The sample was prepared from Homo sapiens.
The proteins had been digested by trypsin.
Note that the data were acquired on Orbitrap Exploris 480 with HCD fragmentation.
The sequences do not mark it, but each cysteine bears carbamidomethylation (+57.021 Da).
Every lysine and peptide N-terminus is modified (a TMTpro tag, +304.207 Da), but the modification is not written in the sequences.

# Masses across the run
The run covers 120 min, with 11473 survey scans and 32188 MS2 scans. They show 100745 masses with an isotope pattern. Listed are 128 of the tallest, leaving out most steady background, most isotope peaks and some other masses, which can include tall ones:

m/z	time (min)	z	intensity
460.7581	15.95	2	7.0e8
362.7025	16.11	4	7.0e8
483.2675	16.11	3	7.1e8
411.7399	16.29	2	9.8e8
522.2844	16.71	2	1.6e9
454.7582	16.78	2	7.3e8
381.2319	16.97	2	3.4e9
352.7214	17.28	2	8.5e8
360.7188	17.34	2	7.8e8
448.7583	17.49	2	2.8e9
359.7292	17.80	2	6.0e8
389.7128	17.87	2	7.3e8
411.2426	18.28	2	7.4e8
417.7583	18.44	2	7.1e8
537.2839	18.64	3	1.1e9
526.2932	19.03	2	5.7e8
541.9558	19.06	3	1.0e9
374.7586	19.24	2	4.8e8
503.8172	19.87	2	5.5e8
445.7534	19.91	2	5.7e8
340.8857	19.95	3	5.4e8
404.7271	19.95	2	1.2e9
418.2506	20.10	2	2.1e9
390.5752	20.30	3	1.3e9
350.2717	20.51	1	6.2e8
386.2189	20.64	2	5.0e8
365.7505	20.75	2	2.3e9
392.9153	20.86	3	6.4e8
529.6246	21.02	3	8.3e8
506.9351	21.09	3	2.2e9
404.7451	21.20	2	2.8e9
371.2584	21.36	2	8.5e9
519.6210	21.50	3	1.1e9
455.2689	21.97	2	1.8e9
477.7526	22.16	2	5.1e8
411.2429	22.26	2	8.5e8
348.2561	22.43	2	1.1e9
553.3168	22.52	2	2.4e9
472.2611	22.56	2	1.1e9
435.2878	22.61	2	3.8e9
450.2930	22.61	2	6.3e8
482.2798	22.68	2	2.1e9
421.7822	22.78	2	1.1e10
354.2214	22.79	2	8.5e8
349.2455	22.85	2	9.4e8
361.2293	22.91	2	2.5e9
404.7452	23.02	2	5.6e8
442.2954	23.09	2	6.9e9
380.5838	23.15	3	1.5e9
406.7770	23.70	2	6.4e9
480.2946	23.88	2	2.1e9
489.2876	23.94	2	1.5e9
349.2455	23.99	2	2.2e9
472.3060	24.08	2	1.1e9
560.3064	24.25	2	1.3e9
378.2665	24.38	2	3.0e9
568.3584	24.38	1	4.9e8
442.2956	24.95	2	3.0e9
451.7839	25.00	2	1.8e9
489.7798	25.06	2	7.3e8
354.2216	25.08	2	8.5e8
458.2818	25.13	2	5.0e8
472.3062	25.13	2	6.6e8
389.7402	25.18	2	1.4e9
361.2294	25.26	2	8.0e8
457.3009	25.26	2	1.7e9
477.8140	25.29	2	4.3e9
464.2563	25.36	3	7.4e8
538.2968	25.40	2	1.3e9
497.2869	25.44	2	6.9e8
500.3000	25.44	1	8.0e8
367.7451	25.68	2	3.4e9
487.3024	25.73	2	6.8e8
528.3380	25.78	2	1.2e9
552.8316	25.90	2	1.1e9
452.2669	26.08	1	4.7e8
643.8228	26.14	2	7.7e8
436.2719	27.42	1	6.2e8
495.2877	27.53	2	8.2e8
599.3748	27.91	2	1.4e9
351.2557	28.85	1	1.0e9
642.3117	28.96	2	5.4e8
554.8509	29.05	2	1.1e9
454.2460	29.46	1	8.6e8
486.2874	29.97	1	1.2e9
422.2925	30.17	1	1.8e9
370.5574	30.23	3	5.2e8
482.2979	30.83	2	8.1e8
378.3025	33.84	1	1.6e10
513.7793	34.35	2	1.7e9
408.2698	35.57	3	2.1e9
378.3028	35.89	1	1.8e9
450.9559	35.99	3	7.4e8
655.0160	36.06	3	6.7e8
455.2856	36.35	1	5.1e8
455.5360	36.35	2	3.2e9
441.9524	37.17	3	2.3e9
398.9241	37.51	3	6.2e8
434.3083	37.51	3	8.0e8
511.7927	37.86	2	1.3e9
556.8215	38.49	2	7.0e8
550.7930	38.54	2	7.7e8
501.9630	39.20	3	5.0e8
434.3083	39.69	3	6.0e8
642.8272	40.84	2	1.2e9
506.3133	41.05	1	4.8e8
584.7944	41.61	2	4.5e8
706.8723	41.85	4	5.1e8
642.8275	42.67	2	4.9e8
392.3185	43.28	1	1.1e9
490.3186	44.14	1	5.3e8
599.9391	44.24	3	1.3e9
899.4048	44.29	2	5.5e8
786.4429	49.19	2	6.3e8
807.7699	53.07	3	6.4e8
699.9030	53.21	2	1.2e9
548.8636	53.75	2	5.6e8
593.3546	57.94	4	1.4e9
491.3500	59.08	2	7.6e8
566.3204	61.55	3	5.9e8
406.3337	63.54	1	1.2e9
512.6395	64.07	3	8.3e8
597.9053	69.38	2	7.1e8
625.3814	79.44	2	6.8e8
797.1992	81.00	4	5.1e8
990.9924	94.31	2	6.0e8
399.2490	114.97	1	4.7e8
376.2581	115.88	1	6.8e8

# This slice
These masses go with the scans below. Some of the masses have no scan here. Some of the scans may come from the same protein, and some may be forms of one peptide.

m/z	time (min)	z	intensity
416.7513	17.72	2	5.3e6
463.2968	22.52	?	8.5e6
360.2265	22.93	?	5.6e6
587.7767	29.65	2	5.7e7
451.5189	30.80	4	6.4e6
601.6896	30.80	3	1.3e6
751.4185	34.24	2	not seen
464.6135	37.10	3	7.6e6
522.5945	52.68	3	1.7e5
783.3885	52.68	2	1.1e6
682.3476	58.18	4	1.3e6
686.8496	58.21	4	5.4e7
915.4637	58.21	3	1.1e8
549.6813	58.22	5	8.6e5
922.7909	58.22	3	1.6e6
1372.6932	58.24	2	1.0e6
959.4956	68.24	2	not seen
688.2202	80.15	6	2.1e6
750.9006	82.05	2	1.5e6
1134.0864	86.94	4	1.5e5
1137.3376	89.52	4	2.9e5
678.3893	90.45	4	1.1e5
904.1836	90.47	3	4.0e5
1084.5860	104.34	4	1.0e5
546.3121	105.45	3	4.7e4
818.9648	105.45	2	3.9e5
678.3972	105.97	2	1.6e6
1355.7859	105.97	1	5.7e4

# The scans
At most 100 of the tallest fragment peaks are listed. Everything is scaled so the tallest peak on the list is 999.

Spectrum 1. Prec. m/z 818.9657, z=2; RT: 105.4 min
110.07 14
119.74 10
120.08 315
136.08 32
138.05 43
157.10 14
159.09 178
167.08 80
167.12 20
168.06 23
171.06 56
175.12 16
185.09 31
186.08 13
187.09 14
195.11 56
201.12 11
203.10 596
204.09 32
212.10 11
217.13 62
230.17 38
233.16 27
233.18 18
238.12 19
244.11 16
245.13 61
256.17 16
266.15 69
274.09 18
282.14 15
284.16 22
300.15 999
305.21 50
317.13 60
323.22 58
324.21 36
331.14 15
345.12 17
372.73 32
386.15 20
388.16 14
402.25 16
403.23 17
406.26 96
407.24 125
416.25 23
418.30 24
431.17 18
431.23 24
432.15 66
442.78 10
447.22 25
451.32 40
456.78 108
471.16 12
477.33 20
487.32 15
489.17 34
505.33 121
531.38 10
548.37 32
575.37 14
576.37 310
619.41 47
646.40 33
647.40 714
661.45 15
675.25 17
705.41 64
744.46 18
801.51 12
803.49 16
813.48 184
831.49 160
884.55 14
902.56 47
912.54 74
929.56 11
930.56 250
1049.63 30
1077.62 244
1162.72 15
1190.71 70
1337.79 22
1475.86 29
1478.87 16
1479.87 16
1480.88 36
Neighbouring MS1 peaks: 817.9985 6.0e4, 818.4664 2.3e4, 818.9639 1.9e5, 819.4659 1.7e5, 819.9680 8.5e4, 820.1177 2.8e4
Ions assigned: 203.10 is y2, 300.15 is y3, 447.22 is y4, 406.26 is b1, 505.33 is b2, 576.37 is b3, 647.40 is b4, 744.46 is b5, 831.49 is b6, 930.56 is b7, 1077.62 is b8, 1190.71 is b9, 1337.79 is b10, 185.09 is y2-H2O, 282.14 is y3-H2O, 487.32 is b2-H2O, 813.48 is b6-H2O, 912.54 is b7-H2O, 477.33 is a2, 548.37 is a3, 619.41 is a4, 803.49 is a6, 902.56 is a7, 1049.63 is a8, 1162.72 is a9, 167.12 is internal PP-CO, 195.11 is internal PP, 217.13 is internal FP-CO, 245.13 is internal FP, 266.15 is internal PSV-H2O, 284.16 is internal PSV, 431.23 is internal PSVF, 120.08 is F immonium, 305.21 is intact tag
Candidate sequences:
1) TVAAPSVFIFPPS (almost certain)

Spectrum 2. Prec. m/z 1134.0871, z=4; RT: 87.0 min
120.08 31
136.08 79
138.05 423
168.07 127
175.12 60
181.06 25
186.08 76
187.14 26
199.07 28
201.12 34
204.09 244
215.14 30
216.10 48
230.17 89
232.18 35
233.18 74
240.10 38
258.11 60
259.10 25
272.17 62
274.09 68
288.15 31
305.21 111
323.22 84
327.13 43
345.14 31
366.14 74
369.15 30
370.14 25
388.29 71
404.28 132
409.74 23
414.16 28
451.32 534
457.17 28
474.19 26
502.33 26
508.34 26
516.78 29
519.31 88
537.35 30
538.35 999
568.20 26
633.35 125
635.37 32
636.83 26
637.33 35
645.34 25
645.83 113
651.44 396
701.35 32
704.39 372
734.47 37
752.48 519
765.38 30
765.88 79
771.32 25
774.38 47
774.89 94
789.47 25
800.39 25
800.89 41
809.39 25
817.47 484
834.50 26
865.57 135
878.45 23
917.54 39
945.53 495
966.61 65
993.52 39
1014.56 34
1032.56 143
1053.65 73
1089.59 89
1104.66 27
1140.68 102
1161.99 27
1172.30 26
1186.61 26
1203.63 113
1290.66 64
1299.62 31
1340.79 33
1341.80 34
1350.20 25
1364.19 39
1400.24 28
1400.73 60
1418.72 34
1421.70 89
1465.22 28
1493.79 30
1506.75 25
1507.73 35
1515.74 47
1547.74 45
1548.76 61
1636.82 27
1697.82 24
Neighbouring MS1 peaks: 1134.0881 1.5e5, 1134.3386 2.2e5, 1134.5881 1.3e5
Ions assigned: 451.32 is y1, 538.35 is y2, 651.44 is y3, 752.48 is y4, 865.57 is y5, 966.61 is y6, 1053.65 is y7, 1140.68 is y8, 1340.79 is y10, 1400.24 is y20++, 404.28 is b1, 519.31 is b2, 633.35 is b3, 704.39 is b4, 817.47 is b5, 945.53 is b6, 1032.56 is b7, 1089.59 is b8, 1203.63 is b9, 1290.66 is b10, 1418.72 is b11, 734.47 is y4-H2O, 1014.56 is b7-H2O, 1186.61 is b9-NH3, 789.47 is a5, 917.54 is a6, 187.14 is internal TL-CO, 201.12 is internal VT, 215.14 is internal TL, 216.10 is internal QS, 240.10 is internal QE-H2O, 258.11 is internal QE, 259.10 is internal SGN, 288.15 is internal SVT, 327.13 is internal SQE-H2O, 345.14 is internal SQE, 635.37 is internal DSK, 136.08 is Y immonium, 305.21 is intact tag, 1341.80 is y10 13C, 1400.73 is y20++ 13C
Candidate sequences:
1) VDNALQSGNSQESVTEQDSKDSTYSLSSTLTLSK selected as M+1 (about even)
2) VDNALQSGNSQESVTEQ(+0.98)DSKDSTYSLSSTLTLSK (less likely)

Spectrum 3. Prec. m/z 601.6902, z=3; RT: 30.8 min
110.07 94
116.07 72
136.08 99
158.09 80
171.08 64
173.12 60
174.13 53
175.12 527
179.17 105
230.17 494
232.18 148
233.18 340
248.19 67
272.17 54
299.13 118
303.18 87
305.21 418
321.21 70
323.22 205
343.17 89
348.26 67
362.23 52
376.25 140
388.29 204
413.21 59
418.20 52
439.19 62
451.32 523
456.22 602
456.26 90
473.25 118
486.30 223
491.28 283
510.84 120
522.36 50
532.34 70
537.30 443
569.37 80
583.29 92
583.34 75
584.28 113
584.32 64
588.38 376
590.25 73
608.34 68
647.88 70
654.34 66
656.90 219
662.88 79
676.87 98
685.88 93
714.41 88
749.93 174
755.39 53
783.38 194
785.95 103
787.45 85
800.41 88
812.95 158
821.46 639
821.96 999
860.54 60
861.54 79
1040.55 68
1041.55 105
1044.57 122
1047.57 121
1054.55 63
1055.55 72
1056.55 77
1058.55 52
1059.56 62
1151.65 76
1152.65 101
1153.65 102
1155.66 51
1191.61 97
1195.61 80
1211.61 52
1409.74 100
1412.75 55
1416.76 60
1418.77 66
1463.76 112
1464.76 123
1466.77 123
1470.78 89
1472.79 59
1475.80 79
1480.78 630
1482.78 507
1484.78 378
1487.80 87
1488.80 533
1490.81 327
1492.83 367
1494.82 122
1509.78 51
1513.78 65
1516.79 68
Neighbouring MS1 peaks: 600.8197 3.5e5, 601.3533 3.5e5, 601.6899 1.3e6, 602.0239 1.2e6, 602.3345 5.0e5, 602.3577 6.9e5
Ions assigned: 451.32 is y1, 588.38 is y2, 510.84 is y3++, 656.90 is y5++, 714.41 is y6++, 376.25 is b1, 491.28 is b2, 654.34 is b3, 783.38 is b4, 608.34 is b5++, 676.87 is b6++, 647.88 is y5-H2O++, 348.26 is a1, 755.39 is a4, 110.07 is H immonium, 136.08 is Y immonium, 305.21 is intact tag
Candidate sequences:
1) ADYEKHK (almost certain)

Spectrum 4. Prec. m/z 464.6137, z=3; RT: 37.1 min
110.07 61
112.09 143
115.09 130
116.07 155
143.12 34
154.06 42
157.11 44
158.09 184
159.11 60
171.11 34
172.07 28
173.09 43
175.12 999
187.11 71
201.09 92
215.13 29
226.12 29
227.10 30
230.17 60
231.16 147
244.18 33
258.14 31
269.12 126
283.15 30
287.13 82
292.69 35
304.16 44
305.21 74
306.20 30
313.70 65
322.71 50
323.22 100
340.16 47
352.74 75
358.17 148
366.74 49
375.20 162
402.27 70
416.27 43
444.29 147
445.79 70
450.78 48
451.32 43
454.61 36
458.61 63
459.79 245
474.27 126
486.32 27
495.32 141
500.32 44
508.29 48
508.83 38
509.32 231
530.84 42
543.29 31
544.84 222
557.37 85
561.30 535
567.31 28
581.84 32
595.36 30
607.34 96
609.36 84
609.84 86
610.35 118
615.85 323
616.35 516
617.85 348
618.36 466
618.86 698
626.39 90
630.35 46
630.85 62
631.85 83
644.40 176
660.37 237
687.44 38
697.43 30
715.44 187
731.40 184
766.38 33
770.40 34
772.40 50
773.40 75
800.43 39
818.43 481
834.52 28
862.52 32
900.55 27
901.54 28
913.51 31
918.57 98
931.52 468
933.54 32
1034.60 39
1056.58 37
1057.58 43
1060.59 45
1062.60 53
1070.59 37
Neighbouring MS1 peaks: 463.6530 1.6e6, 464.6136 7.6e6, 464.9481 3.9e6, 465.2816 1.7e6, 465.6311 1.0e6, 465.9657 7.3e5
Ions assigned: 175.12 is y1, 304.16 is y2, 375.20 is y3, 474.27 is y4, 561.30 is y5, 660.37 is y6, 731.40 is y7, 818.43 is y8, 931.52 is y9, 231.16 is b1++, 366.74 is b4++, 416.27 is b5++, 918.57 is b6, 459.79 is b6++, 509.32 is b7++, 544.84 is b8++, 609.36 is b9++, 157.11 is y1-H2O, 158.09 is y1-NH3, 287.13 is y2-NH3, 358.17 is y3-NH3, 543.29 is y5-H2O, 800.43 is y8-H2O, 913.51 is y9-H2O, 557.37 is b2-NH3, 644.40 is b3-NH3, 322.71 is b3-NH3++, 715.44 is b4-NH3, 901.54 is b6-NH3, 450.78 is b6-H2O++, 500.32 is b7-H2O++, 458.61 is p-H2O+++, 143.12 is internal AV-CO, 159.11 is internal VS-CO, 171.11 is internal AV, 173.09 is internal AE-CO, 187.11 is internal VS, 201.09 is internal AE, 258.14 is internal SAV, 112.09 is R-NH3 immonium, 305.21 is intact tag
Candidate sequences:
1) RISAVSVAER (almost certain)

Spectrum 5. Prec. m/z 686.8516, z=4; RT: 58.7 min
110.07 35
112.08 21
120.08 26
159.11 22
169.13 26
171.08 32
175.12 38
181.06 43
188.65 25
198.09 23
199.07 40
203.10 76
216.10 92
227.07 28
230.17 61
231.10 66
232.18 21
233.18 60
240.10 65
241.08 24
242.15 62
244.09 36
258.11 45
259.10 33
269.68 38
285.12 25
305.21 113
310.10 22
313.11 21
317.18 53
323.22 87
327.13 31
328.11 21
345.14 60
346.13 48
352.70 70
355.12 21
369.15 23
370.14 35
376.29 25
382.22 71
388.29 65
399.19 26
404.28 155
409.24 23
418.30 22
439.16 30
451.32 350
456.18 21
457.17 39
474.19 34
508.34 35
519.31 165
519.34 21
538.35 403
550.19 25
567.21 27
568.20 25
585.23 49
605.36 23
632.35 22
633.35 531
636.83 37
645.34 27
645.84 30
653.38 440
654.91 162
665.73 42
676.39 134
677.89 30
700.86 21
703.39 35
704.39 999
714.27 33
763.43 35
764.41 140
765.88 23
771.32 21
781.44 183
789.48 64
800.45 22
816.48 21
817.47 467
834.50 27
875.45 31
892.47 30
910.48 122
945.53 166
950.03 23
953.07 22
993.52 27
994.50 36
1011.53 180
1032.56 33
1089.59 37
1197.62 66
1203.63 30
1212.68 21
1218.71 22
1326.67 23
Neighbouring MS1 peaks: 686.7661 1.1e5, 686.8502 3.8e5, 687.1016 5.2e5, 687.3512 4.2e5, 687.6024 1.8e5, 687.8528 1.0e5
Ions assigned: 451.32 is y1, 538.35 is y2, 269.68 is y2++, 653.38 is y3, 781.44 is y4, 910.48 is y5, 1011.53 is y6, 1197.62 is y8, 1326.67 is y9, 404.28 is b1, 519.31 is b2, 633.35 is b3, 704.39 is b4, 817.47 is b5, 945.53 is b6, 1032.56 is b7, 1089.59 is b8, 1203.63 is b9, 763.43 is y4-H2O, 764.41 is y4-NH3, 382.22 is y4-H2O++, 892.47 is y5-H2O, 993.52 is y6-H2O, 994.50 is y6-NH3, 800.45 is b5-NH3, 376.29 is a1, 605.36 is a3, 676.39 is a4, 789.48 is a5, 198.09 is internal QS-H2O, 203.10 is internal TE-CO, 216.10 is internal QS, 231.10 is internal TE, 240.10 is internal QE-H2O, 242.15 is internal LQ, 244.09 is internal QD, 258.11 is internal QE, 259.10 is internal SGN, 327.13 is internal SQE-H2O, 345.14 is internal SQE, 346.13 is internal SGNS, 305.21 is intact tag
Candidate sequences:
1) VDNALQSGNSQESVTEQDSK (almost certain)

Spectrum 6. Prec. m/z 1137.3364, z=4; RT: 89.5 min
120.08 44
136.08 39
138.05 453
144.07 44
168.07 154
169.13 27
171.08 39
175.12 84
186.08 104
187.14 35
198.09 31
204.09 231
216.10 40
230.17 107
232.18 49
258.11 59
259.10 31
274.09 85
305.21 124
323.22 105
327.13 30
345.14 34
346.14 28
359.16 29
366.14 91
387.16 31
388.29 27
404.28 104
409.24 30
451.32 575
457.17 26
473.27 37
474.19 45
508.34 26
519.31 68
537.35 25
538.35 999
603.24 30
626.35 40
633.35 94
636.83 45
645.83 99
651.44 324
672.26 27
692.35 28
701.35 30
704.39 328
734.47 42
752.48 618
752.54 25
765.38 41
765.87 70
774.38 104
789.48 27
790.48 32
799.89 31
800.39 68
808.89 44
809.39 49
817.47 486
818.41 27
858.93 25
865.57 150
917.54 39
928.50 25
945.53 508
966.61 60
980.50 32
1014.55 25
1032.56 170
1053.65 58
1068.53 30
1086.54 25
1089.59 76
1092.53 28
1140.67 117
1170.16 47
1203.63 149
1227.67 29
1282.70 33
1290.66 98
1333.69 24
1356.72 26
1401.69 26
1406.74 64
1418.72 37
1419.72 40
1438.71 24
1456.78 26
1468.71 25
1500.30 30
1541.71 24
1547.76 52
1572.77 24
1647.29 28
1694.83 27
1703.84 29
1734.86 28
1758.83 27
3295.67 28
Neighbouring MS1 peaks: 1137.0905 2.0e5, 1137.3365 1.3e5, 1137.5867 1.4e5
Ions assigned: 451.32 is y1, 538.35 is y2, 651.44 is y3, 752.48 is y4, 865.57 is y5, 966.61 is y6, 1053.65 is y7, 1140.67 is y8, 1356.72 is y19++, 1456.78 is y21++, 1500.30 is y22++, 404.28 is b1, 519.31 is b2, 633.35 is b3, 704.39 is b4, 817.47 is b5, 945.53 is b6, 1032.56 is b7, 1089.59 is b8, 1203.63 is b9, 1290.66 is b10, 1418.72 is b11, 1547.76 is b12, 1647.29 is b25++, 1703.84 is b26++, 734.47 is y4-H2O, 928.50 is b6-NH3, 1014.55 is b7-H2O, 1401.69 is b11-NH3, 1694.83 is b26-H2O++, 789.48 is a5, 917.54 is a6, 198.09 is internal QS-H2O, 216.10 is internal QS, 258.11 is internal QE, 259.10 is internal SGN, 327.13 is internal SQE-H2O, 345.14 is internal SQE, 346.14 is internal SGNS, 387.16 is internal QSGN, 136.08 is Y immonium, 305.21 is intact tag, 1419.72 is b11 13C
Candidate sequences:
1) VDNALQSGNSQESVTE(+14.02)QDSKDSTYSLSSTLTLSK (less likely)
2) VDNALQSGNSQESVTEQDSKD(+14.02)STYSLSSTLTLSK (less likely)
3) VDNALQSGNSQESVTEQD(+14.02)SKDSTYSLSSTLTLSK (less likely)

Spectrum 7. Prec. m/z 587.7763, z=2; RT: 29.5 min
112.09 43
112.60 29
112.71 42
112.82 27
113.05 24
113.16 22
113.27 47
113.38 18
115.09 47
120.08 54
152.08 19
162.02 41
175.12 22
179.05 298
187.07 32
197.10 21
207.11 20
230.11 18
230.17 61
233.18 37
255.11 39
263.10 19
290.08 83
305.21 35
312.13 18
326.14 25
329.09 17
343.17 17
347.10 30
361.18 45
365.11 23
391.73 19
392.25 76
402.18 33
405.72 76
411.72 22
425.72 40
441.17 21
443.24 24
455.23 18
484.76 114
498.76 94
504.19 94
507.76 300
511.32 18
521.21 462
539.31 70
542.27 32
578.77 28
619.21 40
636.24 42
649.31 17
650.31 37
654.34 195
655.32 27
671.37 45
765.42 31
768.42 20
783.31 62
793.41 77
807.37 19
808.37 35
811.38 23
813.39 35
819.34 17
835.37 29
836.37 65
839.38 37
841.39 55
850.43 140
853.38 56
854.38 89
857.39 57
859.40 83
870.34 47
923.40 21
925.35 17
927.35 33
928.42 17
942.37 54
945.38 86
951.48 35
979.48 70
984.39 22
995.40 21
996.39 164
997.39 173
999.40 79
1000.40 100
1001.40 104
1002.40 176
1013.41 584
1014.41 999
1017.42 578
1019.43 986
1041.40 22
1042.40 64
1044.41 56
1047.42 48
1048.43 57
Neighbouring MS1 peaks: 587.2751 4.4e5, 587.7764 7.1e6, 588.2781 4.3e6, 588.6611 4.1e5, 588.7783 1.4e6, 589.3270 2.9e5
Ions assigned: 179.05 is y1, 365.11 is y3, 521.21 is y4, 636.24 is y5, 783.31 is y6, 392.25 is b1, 539.31 is b2, 654.34 is b3, 405.72 is b4++, 498.76 is b6++, 290.08 is y2-H2O, 347.10 is y3-H2O, 504.19 is y4-NH3, 619.21 is y5-NH3, 793.41 is b4-NH3, 850.43 is b5-NH3, 425.72 is b5-NH3++, 979.48 is b6-NH3, 511.32 is a2, 578.77 is p-H2O++, 343.17 is internal RGE, 112.09 is R-NH3 immonium, 120.08 is F immonium, 305.21 is intact tag
Candidate sequences:
1) SFN(+0.98)RGEC (almost certain)

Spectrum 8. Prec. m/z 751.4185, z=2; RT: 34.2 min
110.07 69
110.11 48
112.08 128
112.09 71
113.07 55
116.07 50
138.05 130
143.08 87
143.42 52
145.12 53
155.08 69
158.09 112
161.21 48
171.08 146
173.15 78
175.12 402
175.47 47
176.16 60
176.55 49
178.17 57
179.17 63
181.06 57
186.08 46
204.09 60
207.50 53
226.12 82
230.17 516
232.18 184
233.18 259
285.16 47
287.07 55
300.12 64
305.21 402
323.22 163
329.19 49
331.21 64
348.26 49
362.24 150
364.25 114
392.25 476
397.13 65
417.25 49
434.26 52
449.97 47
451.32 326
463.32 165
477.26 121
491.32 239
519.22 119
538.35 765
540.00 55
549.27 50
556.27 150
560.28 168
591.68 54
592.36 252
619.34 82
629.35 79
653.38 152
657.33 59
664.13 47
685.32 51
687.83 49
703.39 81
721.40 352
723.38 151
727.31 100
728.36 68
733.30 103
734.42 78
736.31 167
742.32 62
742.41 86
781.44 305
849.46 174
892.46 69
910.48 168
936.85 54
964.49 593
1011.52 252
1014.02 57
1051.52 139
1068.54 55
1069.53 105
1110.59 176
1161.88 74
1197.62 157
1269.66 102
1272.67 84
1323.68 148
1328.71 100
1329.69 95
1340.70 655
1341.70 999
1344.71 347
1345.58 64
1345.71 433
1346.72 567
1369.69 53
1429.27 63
Compared with scan 5, this peptide measures about 1242.55 Da lighter. Recurring here: that scan's y1, y2, y3, y4, y5 and y6.
Ions assigned: 451.32 is y1, 538.35 is y2, 653.38 is y3, 781.44 is y4, 910.48 is y5, 1011.52 is y6, 1110.59 is y7, 392.25 is b1, 491.32 is b2, 592.36 is b3, 721.40 is b4, 849.46 is b5, 964.49 is b6, 1051.52 is b7, 892.46 is y5-H2O, 703.39 is b4-H2O, 364.25 is a1, 463.32 is a2, 742.41 is p-H2O++, 305.21 is intact tag
Candidate sequences:
1) SVTEQDSK (almost certain)

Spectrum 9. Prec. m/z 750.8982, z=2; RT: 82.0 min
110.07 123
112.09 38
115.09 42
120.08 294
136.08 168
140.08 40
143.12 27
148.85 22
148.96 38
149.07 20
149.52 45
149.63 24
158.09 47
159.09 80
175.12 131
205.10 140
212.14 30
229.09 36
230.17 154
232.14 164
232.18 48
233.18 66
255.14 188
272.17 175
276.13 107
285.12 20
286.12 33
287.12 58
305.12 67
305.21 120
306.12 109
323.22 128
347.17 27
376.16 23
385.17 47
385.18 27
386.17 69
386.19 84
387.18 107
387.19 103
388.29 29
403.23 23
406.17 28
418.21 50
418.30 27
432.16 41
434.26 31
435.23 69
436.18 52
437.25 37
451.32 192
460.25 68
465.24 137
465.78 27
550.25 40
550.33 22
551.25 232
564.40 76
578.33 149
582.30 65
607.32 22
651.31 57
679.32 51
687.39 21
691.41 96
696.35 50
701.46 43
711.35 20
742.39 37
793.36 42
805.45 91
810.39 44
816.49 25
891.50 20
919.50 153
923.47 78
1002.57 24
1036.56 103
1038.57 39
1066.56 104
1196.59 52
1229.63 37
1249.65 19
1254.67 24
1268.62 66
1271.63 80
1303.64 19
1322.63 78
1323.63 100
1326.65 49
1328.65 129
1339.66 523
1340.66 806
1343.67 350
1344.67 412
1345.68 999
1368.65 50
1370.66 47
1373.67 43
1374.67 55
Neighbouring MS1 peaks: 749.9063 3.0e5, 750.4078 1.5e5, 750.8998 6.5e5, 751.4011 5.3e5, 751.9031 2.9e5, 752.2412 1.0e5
Ions assigned: 175.12 is y1, 272.17 is y2, 435.23 is y3, 582.30 is y4, 696.35 is y5, 810.39 is y6, 923.47 is y7, 1036.56 is y8, 465.24 is b1, 578.33 is b2, 691.41 is b3, 805.45 is b4, 919.50 is b5, 1066.56 is b6, 1229.63 is b7, 158.09 is y1-NH3, 255.14 is y2-NH3, 418.21 is y3-NH3, 679.32 is y5-NH3, 793.36 is y6-NH3, 437.25 is a1, 550.33 is a2, 891.50 is a5, 1038.57 is a6, 742.39 is p-NH3++, 376.16 is internal NNF, 112.09 is R-NH3 immonium, 120.08 is F immonium, 136.08 is Y immonium, 305.21 is intact tag
Candidate sequences:
1) CLLNNFYPR (almost certain)

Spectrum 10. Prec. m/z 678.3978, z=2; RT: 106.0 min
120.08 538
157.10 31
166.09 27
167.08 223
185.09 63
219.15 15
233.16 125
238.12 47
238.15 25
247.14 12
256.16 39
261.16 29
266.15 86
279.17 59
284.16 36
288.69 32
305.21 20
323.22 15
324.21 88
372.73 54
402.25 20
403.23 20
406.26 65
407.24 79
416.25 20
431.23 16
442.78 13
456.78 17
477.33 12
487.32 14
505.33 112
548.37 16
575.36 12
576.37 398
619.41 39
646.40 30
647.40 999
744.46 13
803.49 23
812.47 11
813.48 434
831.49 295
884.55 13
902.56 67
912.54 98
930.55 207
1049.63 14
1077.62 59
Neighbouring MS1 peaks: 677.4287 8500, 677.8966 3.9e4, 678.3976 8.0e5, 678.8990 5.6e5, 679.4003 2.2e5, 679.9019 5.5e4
Relative to scan 1, this peptide measures about 281.14 Da lighter. The peaks in common include scan 1's b1, b2, b3, b4, b5, b6, b7 and b8. Moved by the same mass: scan 1's y4 to 166.09 (y1 here).
Ions assigned: 166.09 is y1, 279.17 is y2, 406.26 is b1, 505.33 is b2, 576.37 is b3, 647.40 is b4, 744.46 is b5, 831.49 is b6, 930.55 is b7, 1077.62 is b8, 261.16 is y2-H2O, 487.32 is b2-H2O, 813.48 is b6-H2O, 912.54 is b7-H2O, 477.33 is a2, 548.37 is a3, 619.41 is a4, 803.49 is a6, 902.56 is a7, 1049.63 is a8, 157.10 is internal PS-CO, 167.08 is internal PS-H2O, 185.09 is internal PS, 219.15 is internal VF-CO, 247.14 is internal VF, 266.15 is internal PSV-H2O, 284.16 is internal PSV, 431.23 is internal PSVF, 120.08 is F immonium, 305.21 is intact tag
Candidate sequences:
1) TVAAPSVFIF (almost certain)

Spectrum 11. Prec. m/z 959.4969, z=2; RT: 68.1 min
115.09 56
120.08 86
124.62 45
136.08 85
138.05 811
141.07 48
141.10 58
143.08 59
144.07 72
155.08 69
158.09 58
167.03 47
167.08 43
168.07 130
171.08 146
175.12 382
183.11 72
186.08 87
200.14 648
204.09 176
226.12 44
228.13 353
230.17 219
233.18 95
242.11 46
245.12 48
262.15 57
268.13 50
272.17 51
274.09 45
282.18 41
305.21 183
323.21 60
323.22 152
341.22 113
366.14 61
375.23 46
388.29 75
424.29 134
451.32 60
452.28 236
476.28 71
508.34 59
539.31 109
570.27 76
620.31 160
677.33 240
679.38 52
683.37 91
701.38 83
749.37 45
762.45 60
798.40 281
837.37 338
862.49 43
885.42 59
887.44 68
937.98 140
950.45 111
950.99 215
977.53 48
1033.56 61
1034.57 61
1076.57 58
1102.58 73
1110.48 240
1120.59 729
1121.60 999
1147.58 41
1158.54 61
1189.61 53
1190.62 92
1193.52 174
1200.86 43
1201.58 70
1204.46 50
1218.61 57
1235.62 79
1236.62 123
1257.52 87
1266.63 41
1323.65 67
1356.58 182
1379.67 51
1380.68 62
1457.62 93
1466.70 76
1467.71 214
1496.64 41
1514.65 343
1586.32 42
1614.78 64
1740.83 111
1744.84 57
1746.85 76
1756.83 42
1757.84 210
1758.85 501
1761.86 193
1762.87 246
Ions assigned: 175.12 is y1, 262.15 is y2, 375.23 is y3, 476.28 is y4, 862.49 is y8, 1033.56 is y10, 1120.59 is y11, 1235.62 is y12, 1379.67 is y14, 1466.70 is y15, 452.28 is b1, 539.31 is b2, 683.37 is b4, 798.40 is b5, 885.42 is b6, 158.09 is y1-NH3, 245.12 is y2-NH3, 1102.58 is y11-H2O, 424.29 is a1, 950.99 is p-NH3++, 120.08 is F immonium, 305.21 is intact tag, 1034.57 is y10 13C, 1121.60 is y11 13C, 1380.68 is y14 13C
Candidate sequences:
1) FSGSN(+0.98)SGNTATLTISR (almost certain)

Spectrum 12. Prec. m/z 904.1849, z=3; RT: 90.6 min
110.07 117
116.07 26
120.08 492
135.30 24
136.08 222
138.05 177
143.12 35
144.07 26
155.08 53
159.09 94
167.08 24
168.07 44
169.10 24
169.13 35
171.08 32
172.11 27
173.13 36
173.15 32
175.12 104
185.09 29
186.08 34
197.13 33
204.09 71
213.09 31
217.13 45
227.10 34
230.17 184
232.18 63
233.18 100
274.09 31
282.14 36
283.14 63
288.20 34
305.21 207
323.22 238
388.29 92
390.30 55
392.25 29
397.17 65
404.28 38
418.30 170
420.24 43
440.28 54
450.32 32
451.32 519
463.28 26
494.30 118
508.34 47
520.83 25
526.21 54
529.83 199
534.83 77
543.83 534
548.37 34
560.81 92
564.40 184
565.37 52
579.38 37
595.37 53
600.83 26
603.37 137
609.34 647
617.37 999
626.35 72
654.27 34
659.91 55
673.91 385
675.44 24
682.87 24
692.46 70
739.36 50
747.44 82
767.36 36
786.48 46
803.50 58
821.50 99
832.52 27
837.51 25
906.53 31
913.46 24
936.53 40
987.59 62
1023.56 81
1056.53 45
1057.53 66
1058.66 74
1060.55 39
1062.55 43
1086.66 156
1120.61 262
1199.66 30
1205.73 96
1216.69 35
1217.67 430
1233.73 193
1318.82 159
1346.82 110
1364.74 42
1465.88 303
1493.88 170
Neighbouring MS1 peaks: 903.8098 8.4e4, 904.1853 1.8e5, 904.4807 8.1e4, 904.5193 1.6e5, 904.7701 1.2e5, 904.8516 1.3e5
Ions assigned: 451.32 is y1, 564.40 is y2, 692.46 is y3, 821.50 is y4, 936.53 is y5, 1023.56 is y6, 1120.61 is y7, 560.81 is y7++, 1217.67 is y8, 609.34 is y8++, 1364.74 is y9, 682.87 is y9++, 803.50 is b5, 987.59 is b7, 494.30 is b7++, 1086.66 is b8, 543.83 is b8++, 1233.73 is b9, 617.37 is b9++, 1346.82 is b10, 673.91 is b10++, 1493.88 is b11, 747.44 is b11++, 675.44 is y3-NH3, 1199.66 is y8-H2O, 600.83 is y8-NH3++, 786.48 is b5-NH3, 534.83 is b8-H2O++, 1058.66 is a8, 1205.73 is a9, 1318.82 is a10, 1465.88 is a11, 167.08 is internal PS-H2O, 169.10 is internal AP, 185.09 is internal PS, 282.14 is internal PPS, 397.17 is internal PPSD, 526.21 is internal PPSDE, 654.27 is internal PPSDEQ, 120.08 is F immonium, 305.21 is intact tag
Candidate sequences:
1) RTVAAPSVFIFPPSDEQLK (almost certain)

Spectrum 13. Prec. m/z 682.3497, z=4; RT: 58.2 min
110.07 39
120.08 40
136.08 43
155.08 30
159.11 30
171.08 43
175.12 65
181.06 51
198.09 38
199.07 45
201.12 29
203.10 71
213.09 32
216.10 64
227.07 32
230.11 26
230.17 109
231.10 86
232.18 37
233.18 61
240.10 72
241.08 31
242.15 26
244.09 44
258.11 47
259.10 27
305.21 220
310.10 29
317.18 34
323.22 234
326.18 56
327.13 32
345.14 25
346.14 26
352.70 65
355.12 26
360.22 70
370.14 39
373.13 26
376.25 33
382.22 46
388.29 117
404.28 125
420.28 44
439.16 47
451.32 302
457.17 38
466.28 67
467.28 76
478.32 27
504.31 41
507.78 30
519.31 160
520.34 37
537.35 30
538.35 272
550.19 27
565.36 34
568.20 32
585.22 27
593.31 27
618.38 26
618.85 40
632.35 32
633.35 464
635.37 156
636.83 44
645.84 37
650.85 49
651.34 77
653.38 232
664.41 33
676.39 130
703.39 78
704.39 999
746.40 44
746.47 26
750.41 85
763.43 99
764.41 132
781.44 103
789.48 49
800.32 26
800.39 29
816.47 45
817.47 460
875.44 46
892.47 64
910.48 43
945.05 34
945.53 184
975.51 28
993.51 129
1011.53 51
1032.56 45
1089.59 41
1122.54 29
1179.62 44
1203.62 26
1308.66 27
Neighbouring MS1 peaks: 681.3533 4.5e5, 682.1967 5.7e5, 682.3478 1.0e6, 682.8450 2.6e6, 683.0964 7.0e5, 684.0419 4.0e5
Ions assigned: nothing assigned
Candidate sequences: not identified

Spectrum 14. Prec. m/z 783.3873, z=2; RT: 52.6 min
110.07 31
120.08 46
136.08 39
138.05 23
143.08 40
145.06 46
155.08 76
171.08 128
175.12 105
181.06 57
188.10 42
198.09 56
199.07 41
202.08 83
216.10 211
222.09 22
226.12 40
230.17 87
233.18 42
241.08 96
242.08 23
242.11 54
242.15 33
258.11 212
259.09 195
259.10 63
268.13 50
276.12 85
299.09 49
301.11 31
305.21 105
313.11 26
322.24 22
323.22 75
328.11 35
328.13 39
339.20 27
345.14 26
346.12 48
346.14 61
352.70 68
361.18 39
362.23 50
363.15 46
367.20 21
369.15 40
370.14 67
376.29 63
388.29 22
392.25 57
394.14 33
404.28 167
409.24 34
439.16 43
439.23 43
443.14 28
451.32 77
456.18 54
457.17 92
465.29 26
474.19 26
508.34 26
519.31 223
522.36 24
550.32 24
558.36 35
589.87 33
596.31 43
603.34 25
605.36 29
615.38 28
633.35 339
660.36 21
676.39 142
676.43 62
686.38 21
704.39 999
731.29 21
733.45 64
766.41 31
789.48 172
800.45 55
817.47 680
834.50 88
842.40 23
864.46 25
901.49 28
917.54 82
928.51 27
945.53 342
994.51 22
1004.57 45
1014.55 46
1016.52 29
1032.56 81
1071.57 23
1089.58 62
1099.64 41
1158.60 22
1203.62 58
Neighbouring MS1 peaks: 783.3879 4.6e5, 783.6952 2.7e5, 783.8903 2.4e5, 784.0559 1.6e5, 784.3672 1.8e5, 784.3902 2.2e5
Compared with scan 5, this peptide measures about 1178.62 Da lighter. The peaks in common include scan 5's b2, b3, b4, b5, b6, b7, b8 and b9.
Ions assigned: 276.12 is y2, 363.15 is y3, 404.28 is b1, 519.31 is b2, 633.35 is b3, 704.39 is b4, 817.47 is b5, 945.53 is b6, 1032.56 is b7, 1089.58 is b8, 1203.62 is b9, 258.11 is y2-H2O, 259.09 is y2-NH3, 345.14 is y3-H2O, 346.12 is y3-NH3, 731.29 is y7-H2O, 686.38 is b4-H2O, 800.45 is b5-NH3, 928.51 is b6-NH3, 1014.55 is b7-H2O, 1071.57 is b8-H2O, 376.29 is a1, 605.36 is a3, 676.39 is a4, 789.48 is a5, 917.54 is a6, 1004.57 is a7, 145.06 is internal SG, 188.10 is internal QS-CO, 198.09 is internal QS-H2O, 202.08 is internal NS, 216.10 is internal QS, 242.15 is internal LQ, 259.10 is internal SGN, 301.11 is internal DNA, 346.14 is internal SGNS, 305.21 is intact tag
Candidate sequences:
1) VDNALQSGNSQE (almost certain)

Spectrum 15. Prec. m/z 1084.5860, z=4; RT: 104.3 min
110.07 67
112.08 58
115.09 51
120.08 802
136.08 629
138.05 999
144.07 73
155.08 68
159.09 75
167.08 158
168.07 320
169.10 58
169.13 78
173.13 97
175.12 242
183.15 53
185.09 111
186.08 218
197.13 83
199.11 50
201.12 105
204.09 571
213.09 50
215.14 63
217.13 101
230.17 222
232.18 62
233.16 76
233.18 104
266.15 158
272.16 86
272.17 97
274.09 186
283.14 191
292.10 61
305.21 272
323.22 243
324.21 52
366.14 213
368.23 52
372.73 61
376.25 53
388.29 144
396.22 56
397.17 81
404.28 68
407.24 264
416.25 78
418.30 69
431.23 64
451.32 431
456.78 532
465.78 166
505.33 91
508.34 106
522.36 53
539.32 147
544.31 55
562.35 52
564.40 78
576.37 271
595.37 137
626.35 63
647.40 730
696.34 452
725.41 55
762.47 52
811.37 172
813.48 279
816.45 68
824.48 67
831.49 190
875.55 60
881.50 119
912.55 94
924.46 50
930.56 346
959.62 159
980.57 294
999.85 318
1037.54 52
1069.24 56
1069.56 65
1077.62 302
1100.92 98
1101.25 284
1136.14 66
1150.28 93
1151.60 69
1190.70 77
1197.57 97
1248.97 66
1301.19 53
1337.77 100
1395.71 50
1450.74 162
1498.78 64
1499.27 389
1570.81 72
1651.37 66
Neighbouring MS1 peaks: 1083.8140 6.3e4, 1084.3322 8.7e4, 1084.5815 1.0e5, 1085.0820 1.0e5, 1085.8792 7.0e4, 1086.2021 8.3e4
Ions assigned: 175.12 is y1, 272.17 is y2, 696.34 is y5, 811.37 is y6, 924.46 is y7, 1037.54 is y8, 1197.57 is y9, 1395.71 is y11, 1301.19 is y20++, 1450.74 is y23++, 1499.27 is y24++, 999.85 is y24+++, 505.33 is b2, 576.37 is b3, 647.40 is b4, 831.49 is b6, 930.56 is b7, 1077.62 is b8, 1190.70 is b9, 1337.77 is b10, 283.14 is y4-NH3++, 813.48 is b6-H2O, 912.55 is b7-H2O, 397.17 is internal PPSD, 431.23 is internal PSVF, 544.31 is internal PSVFI, 120.08 is F immonium, 136.08 is Y immonium, 305.21 is intact tag
Candidate sequences:
1) TVAAPSVFIFPPSDEQLKSGTASVVCLLN(+0.98)NFYPR selected as M+1 (highly likely)

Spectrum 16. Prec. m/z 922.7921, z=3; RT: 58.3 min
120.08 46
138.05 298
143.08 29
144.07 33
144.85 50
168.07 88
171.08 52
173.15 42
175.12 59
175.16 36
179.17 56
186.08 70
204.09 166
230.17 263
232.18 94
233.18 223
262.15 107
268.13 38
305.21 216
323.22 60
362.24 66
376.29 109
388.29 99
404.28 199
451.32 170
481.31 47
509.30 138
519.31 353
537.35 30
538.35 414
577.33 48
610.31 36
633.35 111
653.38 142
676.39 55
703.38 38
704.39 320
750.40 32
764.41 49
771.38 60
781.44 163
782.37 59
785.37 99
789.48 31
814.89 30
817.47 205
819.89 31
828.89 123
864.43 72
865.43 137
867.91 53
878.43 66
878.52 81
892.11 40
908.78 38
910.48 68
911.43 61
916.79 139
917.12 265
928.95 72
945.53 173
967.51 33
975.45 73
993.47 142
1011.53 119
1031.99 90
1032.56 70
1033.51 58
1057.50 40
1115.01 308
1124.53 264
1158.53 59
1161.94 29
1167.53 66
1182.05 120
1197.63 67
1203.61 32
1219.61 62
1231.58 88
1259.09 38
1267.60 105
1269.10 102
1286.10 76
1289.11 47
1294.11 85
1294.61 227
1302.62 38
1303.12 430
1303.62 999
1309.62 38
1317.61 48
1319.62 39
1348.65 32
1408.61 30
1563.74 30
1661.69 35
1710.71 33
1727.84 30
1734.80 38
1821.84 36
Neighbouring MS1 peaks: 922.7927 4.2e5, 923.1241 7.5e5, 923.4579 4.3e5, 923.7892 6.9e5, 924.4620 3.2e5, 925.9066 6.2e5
Relative to scan 5, the neutral mass is about 21.98 Da heavier. Recurring here: that scan's b7, y1, y2, y3, y4, y5, y6 and y8. Shifted by that mass: that scan's y9 to 1348.65.
Ions assigned: 451.32 is y1, 538.35 is y2, 653.38 is y3, 781.44 is y4, 910.48 is y5, 1011.53 is y6, 1197.63 is y8, 1348.65 is y9, 1563.74 is y11, 782.37 is y11++, 1734.80 is y13, 867.91 is y13++, 1821.84 is y14, 911.43 is y14++, 975.45 is y15++, 1031.99 is y16++, 1124.53 is y18++, 1182.05 is y19++, 404.28 is b1, 519.31 is b2, 633.35 is b3, 704.39 is b4, 817.47 is b5, 945.53 is b6, 1032.56 is b7, 764.41 is y4-NH3, 376.29 is a1, 676.39 is a4, 789.48 is a5, 916.79 is p-H2O+++, 917.12 is p-NH3+++, 305.21 is intact tag
Candidate sequences:
1) VDNALQSGNSQESVTEQDSK with a sodium ion in place of a proton (+21.982 Da); the site is not settled (highly likely)

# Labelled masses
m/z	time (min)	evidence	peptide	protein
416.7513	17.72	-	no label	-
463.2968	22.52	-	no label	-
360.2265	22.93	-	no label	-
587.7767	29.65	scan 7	SFN(+0.98)RGEC	IGKC (or a close relative)
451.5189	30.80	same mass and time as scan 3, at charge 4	ADYEKHK	IGKC (or a close relative)
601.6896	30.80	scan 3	ADYEKHK	IGKC (or a close relative)
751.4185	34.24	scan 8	SVTEQDSK	IGKC (or a close relative)
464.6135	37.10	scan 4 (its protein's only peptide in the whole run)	RISAVSVAER	DHX9 (rests on one peptide)
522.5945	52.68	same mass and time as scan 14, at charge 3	VDNALQSGNSQE	IGKC (or a close relative)
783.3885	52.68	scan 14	VDNALQSGNSQE	IGKC (or a close relative)
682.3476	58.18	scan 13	no label	-
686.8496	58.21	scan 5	VDNALQSGNSQESVTEQDSK	IGKC (or a close relative)
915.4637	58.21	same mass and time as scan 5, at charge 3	VDNALQSGNSQESVTEQDSK	IGKC (or a close relative)
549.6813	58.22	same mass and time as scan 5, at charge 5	VDNALQSGNSQESVTEQDSK	IGKC (or a close relative)
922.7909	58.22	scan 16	VDNALQSGNSQESVTEQDSK plus a sodium ion in place of a proton (+21.982 Da), site not determined	IGKC (or a close relative)
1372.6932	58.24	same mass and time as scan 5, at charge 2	VDNALQSGNSQESVTEQDSK	IGKC (or a close relative)
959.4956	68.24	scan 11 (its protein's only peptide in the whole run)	FSGSN(+0.98)SGNTATLTISR	IGLV3-9 (or a close relative) (rests on one peptide)
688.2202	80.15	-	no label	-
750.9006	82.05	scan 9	CLLNNFYPR	IGKC (or a close relative)
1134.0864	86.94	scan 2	VDNALQSGNSQESVTEQDSKDSTYSLSSTLTLSK selected as M+1 (uncertain)	IGKC (or a close relative)
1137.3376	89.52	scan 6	VDNALQSGNSQESVTE(+14.02)QDSKDSTYSLSSTLTLSK (site uncertain)	IGKC (or a close relative)
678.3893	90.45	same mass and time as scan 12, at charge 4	RTVAAPSVFIFPPSDEQLK	IGKC
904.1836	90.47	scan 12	RTVAAPSVFIFPPSDEQLK	IGKC
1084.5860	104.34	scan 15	TVAAPSVFIFPPSDEQLKSGTASVVCLLN(+0.98)NFYPR selected as M+1	IGKC (or a close relative)
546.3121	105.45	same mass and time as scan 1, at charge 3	TVAAPSVFIFPPS	IGKC (or a close relative)
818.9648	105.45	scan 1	TVAAPSVFIFPPS	IGKC (or a close relative)
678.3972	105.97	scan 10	TVAAPSVFIF	IGKC (or a close relative)
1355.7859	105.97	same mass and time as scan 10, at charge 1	TVAAPSVFIF	IGKC (or a close relative)

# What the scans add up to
- Scans 1, 2, 3, 5, 6, 7, 8, 9, 10, 12, 14, 15 and 16: 11 peptides of Immunoglobulin kappa constant (IGKC, P01834). These scans cover residues 1-35, 43-83 and 101-107 of its 107 residues. 10 of the peptides could also come from a close relative.